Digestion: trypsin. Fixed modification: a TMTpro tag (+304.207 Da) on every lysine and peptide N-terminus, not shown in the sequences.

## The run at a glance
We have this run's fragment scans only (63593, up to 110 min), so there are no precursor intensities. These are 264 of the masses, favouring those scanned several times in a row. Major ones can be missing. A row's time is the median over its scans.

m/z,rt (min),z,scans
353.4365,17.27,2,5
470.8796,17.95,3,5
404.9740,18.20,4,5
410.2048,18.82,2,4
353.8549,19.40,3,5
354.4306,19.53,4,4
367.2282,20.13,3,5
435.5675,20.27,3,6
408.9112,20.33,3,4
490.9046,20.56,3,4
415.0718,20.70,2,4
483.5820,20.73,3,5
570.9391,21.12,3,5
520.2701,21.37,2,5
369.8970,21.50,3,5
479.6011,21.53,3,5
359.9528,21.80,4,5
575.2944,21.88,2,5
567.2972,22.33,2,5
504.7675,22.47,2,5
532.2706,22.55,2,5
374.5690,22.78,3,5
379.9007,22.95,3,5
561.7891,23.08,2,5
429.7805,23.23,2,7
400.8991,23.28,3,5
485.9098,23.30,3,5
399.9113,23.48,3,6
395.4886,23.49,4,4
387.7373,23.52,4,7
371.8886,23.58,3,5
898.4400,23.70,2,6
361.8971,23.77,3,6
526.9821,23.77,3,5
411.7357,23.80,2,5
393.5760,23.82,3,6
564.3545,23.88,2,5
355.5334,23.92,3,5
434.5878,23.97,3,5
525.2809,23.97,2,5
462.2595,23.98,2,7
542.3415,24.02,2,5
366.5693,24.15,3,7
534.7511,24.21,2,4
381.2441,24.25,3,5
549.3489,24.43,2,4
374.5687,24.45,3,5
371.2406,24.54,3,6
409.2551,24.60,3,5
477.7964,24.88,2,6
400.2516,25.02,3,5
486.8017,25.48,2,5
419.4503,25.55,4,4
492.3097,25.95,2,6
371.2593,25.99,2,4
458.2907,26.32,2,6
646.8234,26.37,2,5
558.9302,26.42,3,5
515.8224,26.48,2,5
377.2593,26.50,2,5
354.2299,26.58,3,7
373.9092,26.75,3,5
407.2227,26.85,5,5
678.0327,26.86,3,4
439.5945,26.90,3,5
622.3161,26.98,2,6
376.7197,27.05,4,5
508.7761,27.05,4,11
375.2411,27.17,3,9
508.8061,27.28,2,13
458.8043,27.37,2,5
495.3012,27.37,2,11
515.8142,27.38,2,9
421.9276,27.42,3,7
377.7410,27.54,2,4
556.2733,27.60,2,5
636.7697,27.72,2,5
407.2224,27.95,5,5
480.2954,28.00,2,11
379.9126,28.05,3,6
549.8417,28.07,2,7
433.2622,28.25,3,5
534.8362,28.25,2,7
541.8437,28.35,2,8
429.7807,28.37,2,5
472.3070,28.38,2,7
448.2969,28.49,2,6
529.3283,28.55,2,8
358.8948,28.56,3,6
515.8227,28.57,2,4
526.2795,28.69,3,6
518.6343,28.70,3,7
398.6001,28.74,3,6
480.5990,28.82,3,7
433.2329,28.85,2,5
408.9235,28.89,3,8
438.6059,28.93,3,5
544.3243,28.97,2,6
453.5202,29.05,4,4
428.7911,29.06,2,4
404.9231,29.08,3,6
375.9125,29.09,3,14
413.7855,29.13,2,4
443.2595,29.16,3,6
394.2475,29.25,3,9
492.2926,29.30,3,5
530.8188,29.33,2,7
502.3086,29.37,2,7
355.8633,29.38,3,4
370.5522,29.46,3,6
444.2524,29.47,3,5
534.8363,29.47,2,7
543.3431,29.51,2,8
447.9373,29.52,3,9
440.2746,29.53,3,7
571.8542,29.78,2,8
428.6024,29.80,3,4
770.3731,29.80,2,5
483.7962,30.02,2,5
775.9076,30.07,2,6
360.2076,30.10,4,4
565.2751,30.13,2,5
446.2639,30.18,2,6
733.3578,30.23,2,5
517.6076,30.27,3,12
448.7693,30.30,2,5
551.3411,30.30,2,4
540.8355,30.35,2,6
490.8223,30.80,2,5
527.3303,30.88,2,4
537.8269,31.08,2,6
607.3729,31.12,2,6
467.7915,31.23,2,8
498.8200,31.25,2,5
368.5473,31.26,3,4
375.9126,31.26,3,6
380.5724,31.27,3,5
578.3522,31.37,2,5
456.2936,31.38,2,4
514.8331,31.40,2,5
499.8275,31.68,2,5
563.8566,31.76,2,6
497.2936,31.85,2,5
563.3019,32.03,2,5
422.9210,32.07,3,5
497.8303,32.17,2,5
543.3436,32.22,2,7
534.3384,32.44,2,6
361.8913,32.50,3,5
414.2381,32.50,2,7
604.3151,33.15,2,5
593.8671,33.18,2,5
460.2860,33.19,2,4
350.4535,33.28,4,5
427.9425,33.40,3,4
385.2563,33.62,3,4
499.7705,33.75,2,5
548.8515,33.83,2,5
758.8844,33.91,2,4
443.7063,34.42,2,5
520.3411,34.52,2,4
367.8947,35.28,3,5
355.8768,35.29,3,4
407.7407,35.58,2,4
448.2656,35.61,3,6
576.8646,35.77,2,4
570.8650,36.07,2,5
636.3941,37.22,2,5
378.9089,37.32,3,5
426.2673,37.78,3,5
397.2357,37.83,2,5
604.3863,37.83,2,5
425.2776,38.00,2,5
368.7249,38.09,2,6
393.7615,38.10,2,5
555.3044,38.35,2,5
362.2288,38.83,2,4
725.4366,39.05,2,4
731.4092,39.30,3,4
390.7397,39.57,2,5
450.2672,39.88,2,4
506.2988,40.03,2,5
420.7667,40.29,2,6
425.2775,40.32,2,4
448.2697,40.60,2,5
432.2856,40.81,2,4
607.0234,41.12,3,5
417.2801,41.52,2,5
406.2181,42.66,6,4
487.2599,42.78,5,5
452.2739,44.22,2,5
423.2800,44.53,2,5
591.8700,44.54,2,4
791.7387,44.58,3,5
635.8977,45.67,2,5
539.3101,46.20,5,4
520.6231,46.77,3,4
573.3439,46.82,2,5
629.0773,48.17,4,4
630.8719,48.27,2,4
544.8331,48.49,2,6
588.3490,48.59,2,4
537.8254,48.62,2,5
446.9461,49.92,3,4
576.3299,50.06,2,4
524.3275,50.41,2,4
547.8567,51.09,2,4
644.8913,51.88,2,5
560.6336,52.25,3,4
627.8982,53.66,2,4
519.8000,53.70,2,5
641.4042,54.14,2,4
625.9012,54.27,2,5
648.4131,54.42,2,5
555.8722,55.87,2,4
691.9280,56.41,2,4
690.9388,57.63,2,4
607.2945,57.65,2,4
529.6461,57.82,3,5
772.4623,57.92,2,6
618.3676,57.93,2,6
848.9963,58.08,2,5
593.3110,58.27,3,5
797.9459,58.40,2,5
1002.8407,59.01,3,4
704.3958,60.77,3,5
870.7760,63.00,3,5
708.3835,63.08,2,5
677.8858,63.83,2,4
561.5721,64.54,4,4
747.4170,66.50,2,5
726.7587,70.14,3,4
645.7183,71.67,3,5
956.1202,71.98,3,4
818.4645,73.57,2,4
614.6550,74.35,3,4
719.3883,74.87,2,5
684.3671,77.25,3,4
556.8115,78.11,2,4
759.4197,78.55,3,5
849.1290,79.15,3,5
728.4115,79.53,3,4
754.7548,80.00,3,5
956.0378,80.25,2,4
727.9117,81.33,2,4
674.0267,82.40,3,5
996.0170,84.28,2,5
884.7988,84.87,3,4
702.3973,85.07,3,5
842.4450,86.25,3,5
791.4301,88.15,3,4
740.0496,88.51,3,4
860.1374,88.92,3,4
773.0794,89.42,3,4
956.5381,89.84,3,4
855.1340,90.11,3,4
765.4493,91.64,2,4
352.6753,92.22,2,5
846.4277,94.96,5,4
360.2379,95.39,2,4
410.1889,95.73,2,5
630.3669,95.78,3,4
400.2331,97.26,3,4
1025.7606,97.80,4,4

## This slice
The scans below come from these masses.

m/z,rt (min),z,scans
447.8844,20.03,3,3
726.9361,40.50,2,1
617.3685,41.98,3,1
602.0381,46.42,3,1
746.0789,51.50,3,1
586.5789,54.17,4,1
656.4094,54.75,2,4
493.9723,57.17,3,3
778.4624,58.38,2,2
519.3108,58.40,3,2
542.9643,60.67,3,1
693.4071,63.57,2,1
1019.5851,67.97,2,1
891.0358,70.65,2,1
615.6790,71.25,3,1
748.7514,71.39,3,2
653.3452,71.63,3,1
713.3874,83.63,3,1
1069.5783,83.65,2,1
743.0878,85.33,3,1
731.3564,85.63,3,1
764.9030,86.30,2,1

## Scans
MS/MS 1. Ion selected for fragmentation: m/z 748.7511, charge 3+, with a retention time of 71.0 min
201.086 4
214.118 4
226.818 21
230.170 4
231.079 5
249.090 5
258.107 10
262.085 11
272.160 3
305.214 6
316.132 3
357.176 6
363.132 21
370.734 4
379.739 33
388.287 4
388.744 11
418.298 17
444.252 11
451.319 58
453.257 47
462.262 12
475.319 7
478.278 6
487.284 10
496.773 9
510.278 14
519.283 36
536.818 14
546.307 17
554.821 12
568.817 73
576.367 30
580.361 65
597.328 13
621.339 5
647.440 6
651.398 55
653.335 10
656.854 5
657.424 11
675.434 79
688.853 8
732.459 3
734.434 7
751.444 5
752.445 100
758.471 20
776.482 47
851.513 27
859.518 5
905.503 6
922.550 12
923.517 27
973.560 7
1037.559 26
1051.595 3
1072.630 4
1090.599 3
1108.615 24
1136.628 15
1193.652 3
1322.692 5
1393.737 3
Matches:
  IGTVTM(ox)NVGEAVTAEK (99%)
Fragment annotation: 201.09 EA internal | 214.12 NV internal | 231.08 TM(ox)-18 internal | 249.09 TM(ox) internal | 258.11 GEA internal | 262.09 M(ox)N internal | 272.16 AVT internal | 305.21 intact tag | 357.18 VGEA internal | 363.13 TM(ox)N internal | 418.30 b1 | 451.32 y1 | 475.32 b2 | 576.37 b3 | 580.36 y2 | 647.44 a4 | 651.40 y3 | 657.42 b4-18 | 675.43 b4 | 734.43 y4-18 | 752.45 y4 | 758.47 b5-18 | 776.48 b5 | 851.51 y5 | 859.52 b6-64 | 905.50 b6-18 | 922.55 y6 | 923.52 b6 | 973.56 b7-64 | 1037.56 b7 | 1051.60 y7 | 1072.63 b8-64 | 1090.60 y8-18 | 1108.62 y8 | 1136.63 b8 | 1193.65 b9 | 1322.69 b10 | 1393.74 b11

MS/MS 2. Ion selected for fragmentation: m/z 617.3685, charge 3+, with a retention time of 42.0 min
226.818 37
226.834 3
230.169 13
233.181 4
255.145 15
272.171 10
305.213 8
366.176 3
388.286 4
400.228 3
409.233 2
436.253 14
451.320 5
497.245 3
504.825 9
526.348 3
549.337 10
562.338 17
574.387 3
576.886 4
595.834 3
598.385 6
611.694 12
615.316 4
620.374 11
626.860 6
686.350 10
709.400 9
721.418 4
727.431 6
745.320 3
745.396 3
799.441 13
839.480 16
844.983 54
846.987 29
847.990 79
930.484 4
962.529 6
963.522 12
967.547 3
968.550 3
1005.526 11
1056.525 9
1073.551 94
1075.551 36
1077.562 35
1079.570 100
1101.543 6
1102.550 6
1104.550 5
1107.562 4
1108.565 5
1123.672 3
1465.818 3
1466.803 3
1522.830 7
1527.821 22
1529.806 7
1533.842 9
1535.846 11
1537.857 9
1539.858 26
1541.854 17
Matches:
  KRDDEFK (90%)
Fragment annotation: 305.21 intact tag | 451.32 y1 | 504.83 b3(2+) | 562.34 b4(2+) | 598.39 y2 | 611.69 p-17(3+) | 626.86 b5(2+) | 727.43 y3 | 1123.67 b4

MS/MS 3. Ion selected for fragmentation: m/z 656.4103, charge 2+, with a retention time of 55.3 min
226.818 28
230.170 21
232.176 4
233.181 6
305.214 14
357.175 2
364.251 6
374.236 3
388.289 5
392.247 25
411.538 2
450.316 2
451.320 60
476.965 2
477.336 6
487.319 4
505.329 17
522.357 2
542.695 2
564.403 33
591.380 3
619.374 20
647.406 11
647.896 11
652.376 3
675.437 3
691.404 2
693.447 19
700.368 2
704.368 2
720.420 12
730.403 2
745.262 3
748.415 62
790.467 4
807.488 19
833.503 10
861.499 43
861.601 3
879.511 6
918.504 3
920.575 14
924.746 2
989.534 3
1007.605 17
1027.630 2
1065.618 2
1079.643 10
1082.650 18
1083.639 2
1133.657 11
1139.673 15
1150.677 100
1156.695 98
Matches: unknown

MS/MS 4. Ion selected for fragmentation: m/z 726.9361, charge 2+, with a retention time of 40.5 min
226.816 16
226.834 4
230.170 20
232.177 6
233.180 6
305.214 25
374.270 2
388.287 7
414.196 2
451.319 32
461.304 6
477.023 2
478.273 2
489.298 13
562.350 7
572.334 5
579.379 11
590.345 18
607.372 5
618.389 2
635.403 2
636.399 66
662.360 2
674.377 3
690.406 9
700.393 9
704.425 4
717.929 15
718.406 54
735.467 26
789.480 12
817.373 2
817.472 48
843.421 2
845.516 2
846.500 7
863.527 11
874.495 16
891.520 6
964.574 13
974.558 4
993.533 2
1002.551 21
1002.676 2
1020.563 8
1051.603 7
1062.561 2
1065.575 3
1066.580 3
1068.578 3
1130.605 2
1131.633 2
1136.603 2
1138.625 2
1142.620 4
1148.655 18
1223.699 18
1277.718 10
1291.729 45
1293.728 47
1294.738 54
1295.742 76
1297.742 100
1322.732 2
Matches:
  PSTQVGQK (99%)
Fragment annotation: 305.21 intact tag | 374.27 a1 | 451.32 y1 | 461.30 a2 | 489.30 b2 | 562.35 a3 | 572.33 b3-18 | 579.38 y2 | 590.35 b3 | 618.39 y3-18 | 636.40 y3 | 690.41 a4 | 700.39 b4-18 | 717.93 p-18(2+) | 718.41 b4 | 735.47 y4 | 789.48 a5 | 817.47 b5 | 846.50 y5-17 | 863.53 y5 | 874.50 b6 | 964.57 y6 | 974.56 a7 | 1002.55 b7 | 1051.60 y7

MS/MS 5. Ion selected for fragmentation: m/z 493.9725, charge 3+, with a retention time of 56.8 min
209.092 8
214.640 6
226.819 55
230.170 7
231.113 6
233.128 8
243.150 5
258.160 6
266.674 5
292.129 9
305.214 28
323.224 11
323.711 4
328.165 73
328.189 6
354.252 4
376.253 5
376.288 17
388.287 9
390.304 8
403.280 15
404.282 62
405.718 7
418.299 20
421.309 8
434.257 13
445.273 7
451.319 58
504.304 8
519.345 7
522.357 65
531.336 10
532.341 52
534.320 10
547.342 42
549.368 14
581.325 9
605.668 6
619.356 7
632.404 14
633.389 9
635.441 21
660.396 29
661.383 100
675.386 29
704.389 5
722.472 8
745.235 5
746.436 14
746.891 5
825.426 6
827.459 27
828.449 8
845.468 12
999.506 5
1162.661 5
Matches:
  LENPSIAK (99%)
Fragment annotation: 305.21 intact tag | 390.30 a1 | 418.30 b1 | 451.32 y1 | 519.35 a2 | 522.36 y2 | 547.34 b2 | 633.39 a3 | 635.44 y3 | 661.38 b3 | 722.47 y4 | 827.46 b5-18 | 828.45 b5-17 | 845.47 b5

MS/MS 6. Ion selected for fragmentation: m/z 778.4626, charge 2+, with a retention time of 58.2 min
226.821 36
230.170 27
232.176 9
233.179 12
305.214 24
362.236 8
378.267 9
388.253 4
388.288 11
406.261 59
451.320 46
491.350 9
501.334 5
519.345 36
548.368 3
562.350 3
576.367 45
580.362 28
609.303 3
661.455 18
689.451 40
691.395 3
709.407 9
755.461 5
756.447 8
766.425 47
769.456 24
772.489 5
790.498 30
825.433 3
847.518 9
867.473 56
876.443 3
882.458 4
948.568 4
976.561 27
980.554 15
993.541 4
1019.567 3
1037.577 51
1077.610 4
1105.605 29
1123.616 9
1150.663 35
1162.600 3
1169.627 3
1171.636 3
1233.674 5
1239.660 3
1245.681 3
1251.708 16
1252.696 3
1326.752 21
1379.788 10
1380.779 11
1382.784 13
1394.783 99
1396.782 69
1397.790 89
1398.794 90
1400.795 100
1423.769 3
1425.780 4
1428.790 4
Matches:
  TLGLTGEEK (99%)
Fragment annotation: 305.21 intact tag | 378.27 a1 | 406.26 b1 | 451.32 y1 | 491.35 a2 | 501.33 b2-18 | 519.35 b2 | 548.37 a3 | 562.35 y2-18 | 576.37 b3 | 580.36 y2 | 661.46 a4 | 689.45 b4 | 691.40 y3-18 | 709.41 y3 | 766.43 y4 | 769.46 p-18(2+) | 772.49 b5-18 | 790.50 b5 | 847.52 b6 | 867.47 y5 | 948.57 a7 | 976.56 b7 | 980.55 y6 | 1019.57 y7-18 | 1037.58 y7 | 1077.61 a8 | 1105.61 b8 | 1150.66 y8

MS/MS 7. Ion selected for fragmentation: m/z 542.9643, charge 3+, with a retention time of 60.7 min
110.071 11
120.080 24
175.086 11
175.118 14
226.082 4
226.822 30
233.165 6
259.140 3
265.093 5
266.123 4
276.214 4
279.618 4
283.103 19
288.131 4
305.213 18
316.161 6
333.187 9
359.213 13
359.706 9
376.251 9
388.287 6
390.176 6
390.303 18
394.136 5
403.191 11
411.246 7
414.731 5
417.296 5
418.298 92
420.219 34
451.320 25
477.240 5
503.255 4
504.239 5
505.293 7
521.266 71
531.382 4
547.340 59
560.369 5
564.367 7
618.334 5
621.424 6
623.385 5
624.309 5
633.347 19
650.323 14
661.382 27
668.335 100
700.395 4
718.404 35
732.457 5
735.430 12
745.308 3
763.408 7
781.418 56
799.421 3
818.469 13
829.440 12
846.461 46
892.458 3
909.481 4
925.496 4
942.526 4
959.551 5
Matches:
  IENGQLFTSGTR (99%)
Fragment annotation: 120.08 immonium F | 175.12 y1 | 259.14 y2-17 | 305.21 intact tag | 316.16 y3-17 | 333.19 y3 | 390.30 a1 | 403.19 y4-17 | 418.30 b1 | 420.22 y4 | 503.26 y5-18 | 504.24 y5-17 | 521.27 y5 | 547.34 b2 | 650.32 y6-18 | 661.38 b3 | 668.34 y6 | 700.40 b4-18 | 718.40 b4 | 763.41 y7-18 | 781.42 y7 | 818.47 a5 | 829.44 b5-17 | 846.46 b5 | 892.46 y8-17 | 909.48 y8 | 942.53 b6-17 | 959.55 b6

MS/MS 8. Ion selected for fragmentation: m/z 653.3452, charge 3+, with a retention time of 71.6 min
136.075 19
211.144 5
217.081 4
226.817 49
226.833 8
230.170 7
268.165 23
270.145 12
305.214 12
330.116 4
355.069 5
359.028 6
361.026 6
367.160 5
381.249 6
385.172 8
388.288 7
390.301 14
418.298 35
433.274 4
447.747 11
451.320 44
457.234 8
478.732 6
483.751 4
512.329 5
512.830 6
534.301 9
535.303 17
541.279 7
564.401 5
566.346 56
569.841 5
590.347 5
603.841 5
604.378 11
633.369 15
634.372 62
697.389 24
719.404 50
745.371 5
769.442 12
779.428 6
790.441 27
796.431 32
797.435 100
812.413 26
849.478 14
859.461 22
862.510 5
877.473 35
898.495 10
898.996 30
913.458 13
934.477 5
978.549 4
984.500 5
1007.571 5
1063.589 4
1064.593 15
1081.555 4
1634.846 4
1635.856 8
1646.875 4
Matches:
  IWDASPATN(deam)MDK (99%)
Fragment annotation: 270.15 PAT internal | 305.21 intact tag | 385.17 PATN(deam) internal | 390.30 a1 | 418.30 b1 | 451.32 y1 | 457.23 y5(2+) | 483.75 y6-18(2+) | 541.28 y7(2+) | 566.35 y2 | 604.38 b2 | 697.39 y3 | 719.40 b3 | 790.44 b4 | 812.41 y4 | 849.48 a5 | 859.46 b5-18 | 877.47 b5 | 913.46 y5 | 984.50 y6 | 1081.56 y7

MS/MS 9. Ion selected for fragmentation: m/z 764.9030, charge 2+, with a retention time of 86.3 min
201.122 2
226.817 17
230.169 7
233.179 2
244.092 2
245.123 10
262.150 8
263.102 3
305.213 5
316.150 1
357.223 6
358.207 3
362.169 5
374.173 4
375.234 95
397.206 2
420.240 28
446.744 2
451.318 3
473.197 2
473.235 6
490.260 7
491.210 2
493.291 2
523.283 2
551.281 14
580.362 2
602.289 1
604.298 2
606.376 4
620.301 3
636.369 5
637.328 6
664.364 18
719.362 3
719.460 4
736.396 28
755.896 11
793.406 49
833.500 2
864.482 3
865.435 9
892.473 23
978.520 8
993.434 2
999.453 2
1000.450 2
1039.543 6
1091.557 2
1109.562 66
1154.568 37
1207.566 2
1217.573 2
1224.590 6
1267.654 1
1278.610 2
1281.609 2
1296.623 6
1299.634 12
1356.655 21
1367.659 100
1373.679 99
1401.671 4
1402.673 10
Matches:
  DMLEVFDISR (99%)
Fragment annotation: 201.12 IS internal | 245.12 y2-17 | 262.15 y2 | 263.10 FD internal | 305.21 intact tag | 316.15 DIS internal | 357.22 y3-18 | 358.21 y3-17 | 362.17 VFD internal | 374.17 MLE internal | 375.23 y3 | 420.24 b1 | 473.24 y4-17 | 490.26 y4 | 491.21 EVFD internal | 523.28 a2 | 551.28 b2 | 620.30 y5-17 | 636.37 a3 | 637.33 y5 | 664.36 b3 | 736.40 y6 | 755.90 p-18(2+) | 793.41 b4 | 864.48 a5 | 865.44 y7 | 892.47 b5 | 978.52 y8 | 1039.54 b6 | 1091.56 y9-18 | 1109.56 y9 | 1154.57 b7 | 1267.65 b8

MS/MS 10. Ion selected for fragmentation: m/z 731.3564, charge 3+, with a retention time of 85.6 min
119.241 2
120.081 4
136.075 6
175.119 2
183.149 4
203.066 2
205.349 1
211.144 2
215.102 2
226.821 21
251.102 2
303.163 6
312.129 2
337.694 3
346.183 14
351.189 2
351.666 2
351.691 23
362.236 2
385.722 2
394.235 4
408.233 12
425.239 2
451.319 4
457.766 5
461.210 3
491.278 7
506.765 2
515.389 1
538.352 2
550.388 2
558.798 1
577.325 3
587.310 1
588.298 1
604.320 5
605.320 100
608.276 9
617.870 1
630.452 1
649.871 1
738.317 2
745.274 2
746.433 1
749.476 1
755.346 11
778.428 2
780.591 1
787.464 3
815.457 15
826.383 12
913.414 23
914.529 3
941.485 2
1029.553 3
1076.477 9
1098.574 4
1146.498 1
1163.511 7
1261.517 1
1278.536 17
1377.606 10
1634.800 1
Matches:
  GENPLVDSYSAFFDNGR (99%)
Fragment annotation: 120.08 immonium F | 136.08 immonium Y | 175.12 y1 | 183.15 PL-28 internal | 203.07 DS internal | 211.14 PL internal | 215.10 VD internal | 251.10 SY internal | 346.18 y3 | 362.24 b1 | 425.24 PLVD internal | 461.21 y4 | 491.28 b2 | 577.33 a3 | 587.31 b3-18 | 588.30 b3-17 | 605.32 b3 | 608.28 y5 | 738.32 y6-17 | 755.35 y6 | 787.46 a5 | 815.46 b5 | 826.38 y7 | 913.41 y8 | 914.53 b6 | 1029.55 b7 | 1076.48 y9 | 1098.57 b8-18 | 1163.51 y10 | 1261.52 y11-17 | 1278.54 y11 | 1377.61 y12

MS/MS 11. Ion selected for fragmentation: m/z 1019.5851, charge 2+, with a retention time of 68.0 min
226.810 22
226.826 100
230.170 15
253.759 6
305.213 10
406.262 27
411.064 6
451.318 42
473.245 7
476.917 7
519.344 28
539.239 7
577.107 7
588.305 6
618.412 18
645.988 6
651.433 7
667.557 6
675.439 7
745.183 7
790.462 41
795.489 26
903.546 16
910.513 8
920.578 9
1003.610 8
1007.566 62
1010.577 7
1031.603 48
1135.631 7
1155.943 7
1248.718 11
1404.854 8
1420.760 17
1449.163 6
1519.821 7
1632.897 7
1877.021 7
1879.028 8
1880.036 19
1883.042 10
Matches:
  TLVGDLQPDSGTVK (99%)
Fragment annotation: 305.21 intact tag | 406.26 b1 | 451.32 y1 | 519.34 b2 | 618.41 b3 | 651.43 y3 | 675.44 b4 | 790.46 b5 | 795.49 y5 | 903.55 b6 | 910.51 y6 | 1003.61 a7 | 1007.57 y7 | 1010.58 p-18(2+) | 1031.60 b7 | 1135.63 y8 | 1248.72 y9 | 1420.76 y11 | 1519.82 y12 | 1632.90 y13

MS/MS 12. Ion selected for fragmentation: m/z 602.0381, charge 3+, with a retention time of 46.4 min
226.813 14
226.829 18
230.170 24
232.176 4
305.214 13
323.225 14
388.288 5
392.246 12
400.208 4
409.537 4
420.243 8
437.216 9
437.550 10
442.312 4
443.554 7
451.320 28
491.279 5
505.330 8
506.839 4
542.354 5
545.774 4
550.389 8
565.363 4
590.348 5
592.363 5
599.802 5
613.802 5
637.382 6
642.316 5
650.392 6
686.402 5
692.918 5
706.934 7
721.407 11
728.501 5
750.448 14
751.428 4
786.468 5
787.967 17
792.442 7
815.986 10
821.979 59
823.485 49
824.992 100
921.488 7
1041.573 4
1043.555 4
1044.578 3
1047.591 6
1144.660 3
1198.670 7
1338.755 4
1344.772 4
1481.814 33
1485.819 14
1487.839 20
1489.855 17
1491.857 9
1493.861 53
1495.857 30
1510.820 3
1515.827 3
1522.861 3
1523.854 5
Matches:
  SLSEAEKK (90%)
Fragment annotation: 305.21 intact tag | 392.25 b1 | 442.31 y2(2+) | 451.32 y1 | 505.33 b2 | 506.84 y3(2+) | 542.35 y4(2+) | 592.36 b3 | 650.39 y6(2+) | 706.93 y7(2+) | 721.41 b4 | 792.44 b5 | 921.49 b6

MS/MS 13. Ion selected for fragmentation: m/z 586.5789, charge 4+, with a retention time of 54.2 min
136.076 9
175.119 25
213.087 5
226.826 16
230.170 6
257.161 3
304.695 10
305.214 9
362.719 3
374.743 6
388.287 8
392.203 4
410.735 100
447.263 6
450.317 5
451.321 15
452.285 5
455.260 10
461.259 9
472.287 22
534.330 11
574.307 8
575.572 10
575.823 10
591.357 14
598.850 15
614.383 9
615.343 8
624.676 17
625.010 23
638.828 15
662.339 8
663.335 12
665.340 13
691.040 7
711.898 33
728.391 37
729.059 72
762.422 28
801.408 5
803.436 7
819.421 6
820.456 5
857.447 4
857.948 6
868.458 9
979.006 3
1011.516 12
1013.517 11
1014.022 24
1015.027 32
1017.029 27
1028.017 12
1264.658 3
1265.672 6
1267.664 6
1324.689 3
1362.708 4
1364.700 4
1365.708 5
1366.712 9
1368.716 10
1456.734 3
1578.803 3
Matches:
  FRPDTPEEYKPTVR (99%)
Fragment annotation: 136.08 immonium Y | 175.12 y1 | 213.09 PD internal | 257.16 y2-17 | 304.70 b2(2+) | 305.21 intact tag | 410.74 b4(2+) | 452.29 b1 | 455.26 y4-17 | 461.26 b5(2+) | 472.29 y4 | 534.33 y6(2+) | 574.31 b7(2+) | 591.36 b2-17 | 598.85 y7(2+) | 624.68 b10(3+) | 625.01 b10(3+)+i | 638.83 b8(2+) | 711.90 y9(2+) | 762.42 y10(2+) | 803.44 b4-17 | 820.46 b4 | 868.46 y12(2+)

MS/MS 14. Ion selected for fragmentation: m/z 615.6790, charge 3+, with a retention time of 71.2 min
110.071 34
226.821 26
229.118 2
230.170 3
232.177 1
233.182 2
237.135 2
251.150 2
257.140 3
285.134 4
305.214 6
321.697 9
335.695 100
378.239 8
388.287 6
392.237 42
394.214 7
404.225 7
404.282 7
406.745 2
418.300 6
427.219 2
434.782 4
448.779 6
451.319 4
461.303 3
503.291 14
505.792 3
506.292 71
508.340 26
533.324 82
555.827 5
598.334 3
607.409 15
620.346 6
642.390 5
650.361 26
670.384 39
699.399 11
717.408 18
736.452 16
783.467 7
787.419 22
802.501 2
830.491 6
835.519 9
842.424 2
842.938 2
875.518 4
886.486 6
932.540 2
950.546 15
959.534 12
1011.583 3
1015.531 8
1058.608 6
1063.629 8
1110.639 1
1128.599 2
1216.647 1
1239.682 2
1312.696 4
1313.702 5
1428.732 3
Matches:
  LDPSIEVHFVGTAR (99%)
Fragment annotation: 110.07 immonium H | 305.21 intact tag | 394.21 y7(2+) | 404.23 y4 | 418.30 b1 | 427.22 PSIE internal | 503.29 y5 | 533.32 b2 | 598.33 b8(2+) | 650.36 y6 | 699.40 b4-18 | 717.41 b4 | 787.42 y7 | 802.50 a5 | 830.49 b5 | 886.49 y8 | 959.53 b6 | 1015.53 y9 | 1058.61 b7 | 1312.70 y12 | 1313.70 y12+i

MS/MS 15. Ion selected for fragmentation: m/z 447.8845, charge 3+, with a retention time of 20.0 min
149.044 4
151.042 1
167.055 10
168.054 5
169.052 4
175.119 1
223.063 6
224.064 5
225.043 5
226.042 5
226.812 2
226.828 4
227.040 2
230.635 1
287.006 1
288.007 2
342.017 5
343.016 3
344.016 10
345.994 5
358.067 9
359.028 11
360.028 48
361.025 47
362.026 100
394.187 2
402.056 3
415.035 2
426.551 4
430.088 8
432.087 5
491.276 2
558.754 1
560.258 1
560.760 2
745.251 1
Matches:
  ADM(ox)EDRER (90%)
Fragment annotation: 175.12 y1 | 230.64 y3(2+) | 426.55 p-64(3+) | 491.28 b2

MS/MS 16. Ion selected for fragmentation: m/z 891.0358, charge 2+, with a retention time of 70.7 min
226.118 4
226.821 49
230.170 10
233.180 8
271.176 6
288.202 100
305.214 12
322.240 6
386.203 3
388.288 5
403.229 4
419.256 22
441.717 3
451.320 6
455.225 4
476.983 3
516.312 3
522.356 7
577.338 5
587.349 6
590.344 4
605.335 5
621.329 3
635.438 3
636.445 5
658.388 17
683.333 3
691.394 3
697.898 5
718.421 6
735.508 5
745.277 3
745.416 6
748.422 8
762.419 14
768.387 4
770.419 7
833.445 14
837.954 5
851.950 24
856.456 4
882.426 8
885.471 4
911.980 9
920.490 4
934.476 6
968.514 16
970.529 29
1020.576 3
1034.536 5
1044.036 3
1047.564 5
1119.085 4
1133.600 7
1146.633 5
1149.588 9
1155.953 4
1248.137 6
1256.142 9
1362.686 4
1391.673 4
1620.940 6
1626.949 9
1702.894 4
Matches:
  GLDTENIVIAK (90%)
Fragment annotation: 305.21 intact tag | 451.32 y1 | 522.36 y2 | 590.34 b3 | 635.44 y3 | 691.39 b4 | 934.48 b6 | 1047.56 b7 | 1146.63 b8

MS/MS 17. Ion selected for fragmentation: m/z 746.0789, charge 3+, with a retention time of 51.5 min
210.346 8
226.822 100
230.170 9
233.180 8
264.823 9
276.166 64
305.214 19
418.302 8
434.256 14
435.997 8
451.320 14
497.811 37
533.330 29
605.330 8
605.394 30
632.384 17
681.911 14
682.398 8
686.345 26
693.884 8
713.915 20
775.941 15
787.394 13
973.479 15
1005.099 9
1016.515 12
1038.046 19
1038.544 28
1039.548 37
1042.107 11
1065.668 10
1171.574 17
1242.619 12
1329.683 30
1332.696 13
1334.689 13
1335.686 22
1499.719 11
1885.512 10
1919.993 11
Matches:
  KQEAPTWTPTPN(deam)TR (99%)
Fragment annotation: 276.17 y2 | 305.21 intact tag | 497.81 b3(2+) | 533.33 b4(2+) | 632.38 b6(2+) | 686.35 y6 | 775.94 b8(2+) | 787.39 y7 | 973.48 y8 | 1065.67 b4 | 1171.57 y10 | 1242.62 y11 | 1499.72 y13

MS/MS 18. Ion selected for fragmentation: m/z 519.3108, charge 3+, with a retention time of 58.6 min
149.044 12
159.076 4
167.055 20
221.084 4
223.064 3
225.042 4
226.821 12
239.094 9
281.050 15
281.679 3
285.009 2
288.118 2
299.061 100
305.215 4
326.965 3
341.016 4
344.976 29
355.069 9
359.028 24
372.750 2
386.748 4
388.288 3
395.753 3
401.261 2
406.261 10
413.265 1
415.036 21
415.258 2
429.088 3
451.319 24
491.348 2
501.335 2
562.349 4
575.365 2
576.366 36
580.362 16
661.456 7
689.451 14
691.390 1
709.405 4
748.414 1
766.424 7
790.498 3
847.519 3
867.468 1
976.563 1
Same neutral mass as scan 6, in a different charge state and at about the same time. Recurring here: scan 6's b5, b6, b7, y1, y2, y3, y4 and y5.
Matches:
  TLGLTGEEK (99%)
Fragment annotation: 281.68 y2-18(2+) | 288.12 TGE internal | 305.22 intact tag | 406.26 b1 | 451.32 y1 | 491.35 a2 | 501.34 b2-18 | 562.35 y2-18 | 576.37 b3 | 580.36 y2 | 661.46 a4 | 689.45 b4 | 691.39 y3-18 | 709.41 y3 | 748.41 y4-18 | 766.42 y4 | 790.50 b5 | 847.52 b6 | 867.47 y5 | 976.56 b7

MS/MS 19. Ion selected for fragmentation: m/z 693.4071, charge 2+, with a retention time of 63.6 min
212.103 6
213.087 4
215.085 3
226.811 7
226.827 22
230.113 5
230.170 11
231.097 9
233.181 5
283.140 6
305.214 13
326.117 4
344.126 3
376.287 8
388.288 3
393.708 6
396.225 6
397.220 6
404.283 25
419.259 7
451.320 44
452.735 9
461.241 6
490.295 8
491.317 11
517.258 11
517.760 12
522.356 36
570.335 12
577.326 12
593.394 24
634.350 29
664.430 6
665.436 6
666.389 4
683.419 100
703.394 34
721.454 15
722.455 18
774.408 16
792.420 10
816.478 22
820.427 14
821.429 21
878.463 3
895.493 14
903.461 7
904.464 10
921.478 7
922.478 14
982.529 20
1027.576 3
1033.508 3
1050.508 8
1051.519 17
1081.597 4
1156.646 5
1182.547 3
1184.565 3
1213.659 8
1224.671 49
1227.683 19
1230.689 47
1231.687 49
Matches:
  VSPDLPNALR (98%)
Fragment annotation: 283.14 PNA internal | 305.21 intact tag | 376.29 a1 | 396.23 LPNA internal | 404.28 b1 | 491.32 b2 | 570.34 y5 | 666.39 y6-17 | 683.42 y6 | 703.39 b4 | 816.48 b5 | 895.49 y8 | 982.53 y9 | 1027.58 b7
Apparently also in the isolation window: NASGWTEMTAGAAAK/3 at m/z 692.03, with 451.32 y1 | 490.30 b2 | 522.36 y2 | 577.33 b3 | 593.39 y3 | 634.35 b4 | 664.43 y4 | 721.45 y5 | 820.43 b5 | 921.48 b6

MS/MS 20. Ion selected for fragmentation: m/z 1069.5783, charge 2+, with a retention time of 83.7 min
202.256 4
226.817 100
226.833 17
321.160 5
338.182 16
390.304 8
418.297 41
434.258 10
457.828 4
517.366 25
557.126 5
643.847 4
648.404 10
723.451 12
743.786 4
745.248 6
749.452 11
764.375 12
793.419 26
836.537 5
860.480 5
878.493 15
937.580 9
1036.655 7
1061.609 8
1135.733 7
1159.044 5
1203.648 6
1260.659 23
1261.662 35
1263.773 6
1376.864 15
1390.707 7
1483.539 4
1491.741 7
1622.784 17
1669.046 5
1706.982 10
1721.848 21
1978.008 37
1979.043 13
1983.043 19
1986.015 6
Matches:
  LVMTEPLAADNIVEYR (90%)
Fragment annotation: 338.18 y2 | 390.30 a1 | 418.30 b1 | 517.37 b2 | 648.40 b3 | 749.45 b4 | 793.42 y6 | 860.48 b5-18 | 878.49 b5 | 1260.66 y11 | 1261.66 y11+i

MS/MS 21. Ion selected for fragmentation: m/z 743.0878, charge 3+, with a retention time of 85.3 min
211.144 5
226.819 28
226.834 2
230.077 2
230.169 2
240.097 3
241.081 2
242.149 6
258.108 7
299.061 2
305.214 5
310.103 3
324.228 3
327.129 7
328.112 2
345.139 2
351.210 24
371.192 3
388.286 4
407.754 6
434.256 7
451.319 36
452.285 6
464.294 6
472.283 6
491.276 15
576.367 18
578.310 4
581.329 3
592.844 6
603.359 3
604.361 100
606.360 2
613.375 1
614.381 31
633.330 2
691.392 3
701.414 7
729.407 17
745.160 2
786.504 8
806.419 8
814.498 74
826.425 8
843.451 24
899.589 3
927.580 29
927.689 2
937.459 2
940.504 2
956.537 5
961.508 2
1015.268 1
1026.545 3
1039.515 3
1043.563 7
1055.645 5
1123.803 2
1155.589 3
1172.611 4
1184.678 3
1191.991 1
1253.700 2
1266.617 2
Matches:
  EGLPLLQESLNDYK (99%)
Fragment annotation: 211.14 LP internal | 230.08 ND internal | 240.10 QE-18 internal | 242.15 LQ internal | 258.11 QE internal | 305.21 intact tag | 324.23 LPL internal | 327.13 QES-18 internal | 345.14 QES internal | 371.19 LQE internal | 434.26 b1 | 451.32 y1 | 452.29 PLLQ internal | 491.28 b2 | 576.37 a3 | 581.33 PLLQE internal | 604.36 b3 | 614.38 y2 | 701.41 b4 | 729.41 y3 | 786.50 a5 | 814.50 b5 | 826.43 y4-17 | 843.45 y4 | 899.59 a6 | 927.58 b6 | 956.54 y5 | 1026.55 y6-17 | 1043.56 y6 | 1055.65 b7 | 1155.59 y7-17 | 1172.61 y7 | 1184.68 b8 | 1253.70 b9-18

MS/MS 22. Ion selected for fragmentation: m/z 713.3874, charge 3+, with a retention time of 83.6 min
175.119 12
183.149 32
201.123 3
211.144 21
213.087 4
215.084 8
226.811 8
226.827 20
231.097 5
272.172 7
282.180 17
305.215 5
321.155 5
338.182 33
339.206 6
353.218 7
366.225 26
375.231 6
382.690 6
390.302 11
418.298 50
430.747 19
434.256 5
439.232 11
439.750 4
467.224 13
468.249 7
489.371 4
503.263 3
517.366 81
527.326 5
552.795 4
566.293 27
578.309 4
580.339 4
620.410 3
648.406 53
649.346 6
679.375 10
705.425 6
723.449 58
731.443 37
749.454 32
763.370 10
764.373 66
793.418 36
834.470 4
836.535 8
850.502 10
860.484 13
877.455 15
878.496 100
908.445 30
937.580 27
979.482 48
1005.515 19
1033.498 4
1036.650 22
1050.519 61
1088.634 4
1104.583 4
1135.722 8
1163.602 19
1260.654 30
Same neutral mass as scan 20, in a different charge state and at about the same time. Shared peaks include that scan's b1, b2, b3, b4, b5, y2, y6 and y11.
Matches:
  LVMTEPLAADNIVEYR (99%)
Fragment annotation: 175.12 y1 | 183.15 PL-28 internal | 211.14 PL internal | 213.09 TE-18 internal | 231.10 TE internal | 282.18 PLA internal | 305.22 intact tag | 321.16 y2-17 | 338.18 y2 | 353.22 PLAA internal | 390.30 a1 | 418.30 b1 | 467.22 y3 | 489.37 a2 | 517.37 b2 | 566.29 y4 | 620.41 a3 | 648.41 b3 | 679.38 y5 | 731.44 b4-18 | 749.45 b4 | 793.42 y6 | 850.50 a5 | 860.48 b5-18 | 878.50 b5 | 908.45 y7 | 979.48 y8 | 1033.50 y9-17 | 1050.52 y9 | 1088.63 b7 | 1163.60 y10 | 1260.65 y11
Apparently also in the isolation window: ESGADIQVVTLPVAAIPR/3 at m/z 714.08, with 272.17 y2 | 527.33 y5 | 578.31 b3 | 649.35 b4 | 723.45 y7 | 764.37 b5 | 836.54 y8 | 877.46 b6 | 937.58 y9 | 1005.52 b7 | 1036.65 y10 | 1104.58 b8 | 1135.72 y11

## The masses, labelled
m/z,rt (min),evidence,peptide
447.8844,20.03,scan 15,ADM(ox)EDRER
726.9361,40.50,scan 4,PSTQVGQK
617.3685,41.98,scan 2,KRDDEFK
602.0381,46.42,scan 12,SLSEAEKK
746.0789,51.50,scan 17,KQEAPTWTPTPN(deam)TR
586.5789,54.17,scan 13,FRPDTPEEYKPTVR
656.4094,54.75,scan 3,no label
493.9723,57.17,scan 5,LENPSIAK
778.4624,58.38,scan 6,TLGLTGEEK
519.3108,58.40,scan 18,TLGLTGEEK
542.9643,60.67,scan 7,IENGQLFTSGTR
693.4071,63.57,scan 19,VSPDLPNALR
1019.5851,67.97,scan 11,TLVGDLQPDSGTVK
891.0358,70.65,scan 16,GLDTENIVIAK
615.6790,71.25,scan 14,LDPSIEVHFVGTAR
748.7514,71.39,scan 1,IGTVTM(ox)NVGEAVTAEK
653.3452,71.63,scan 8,IWDASPATN(deam)MDK
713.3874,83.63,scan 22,LVMTEPLAADNIVEYR
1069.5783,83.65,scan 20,LVMTEPLAADNIVEYR
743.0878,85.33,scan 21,EGLPLLQESLNDYK
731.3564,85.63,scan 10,GENPLVDSYSAFFDNGR
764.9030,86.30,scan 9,DMLEVFDISR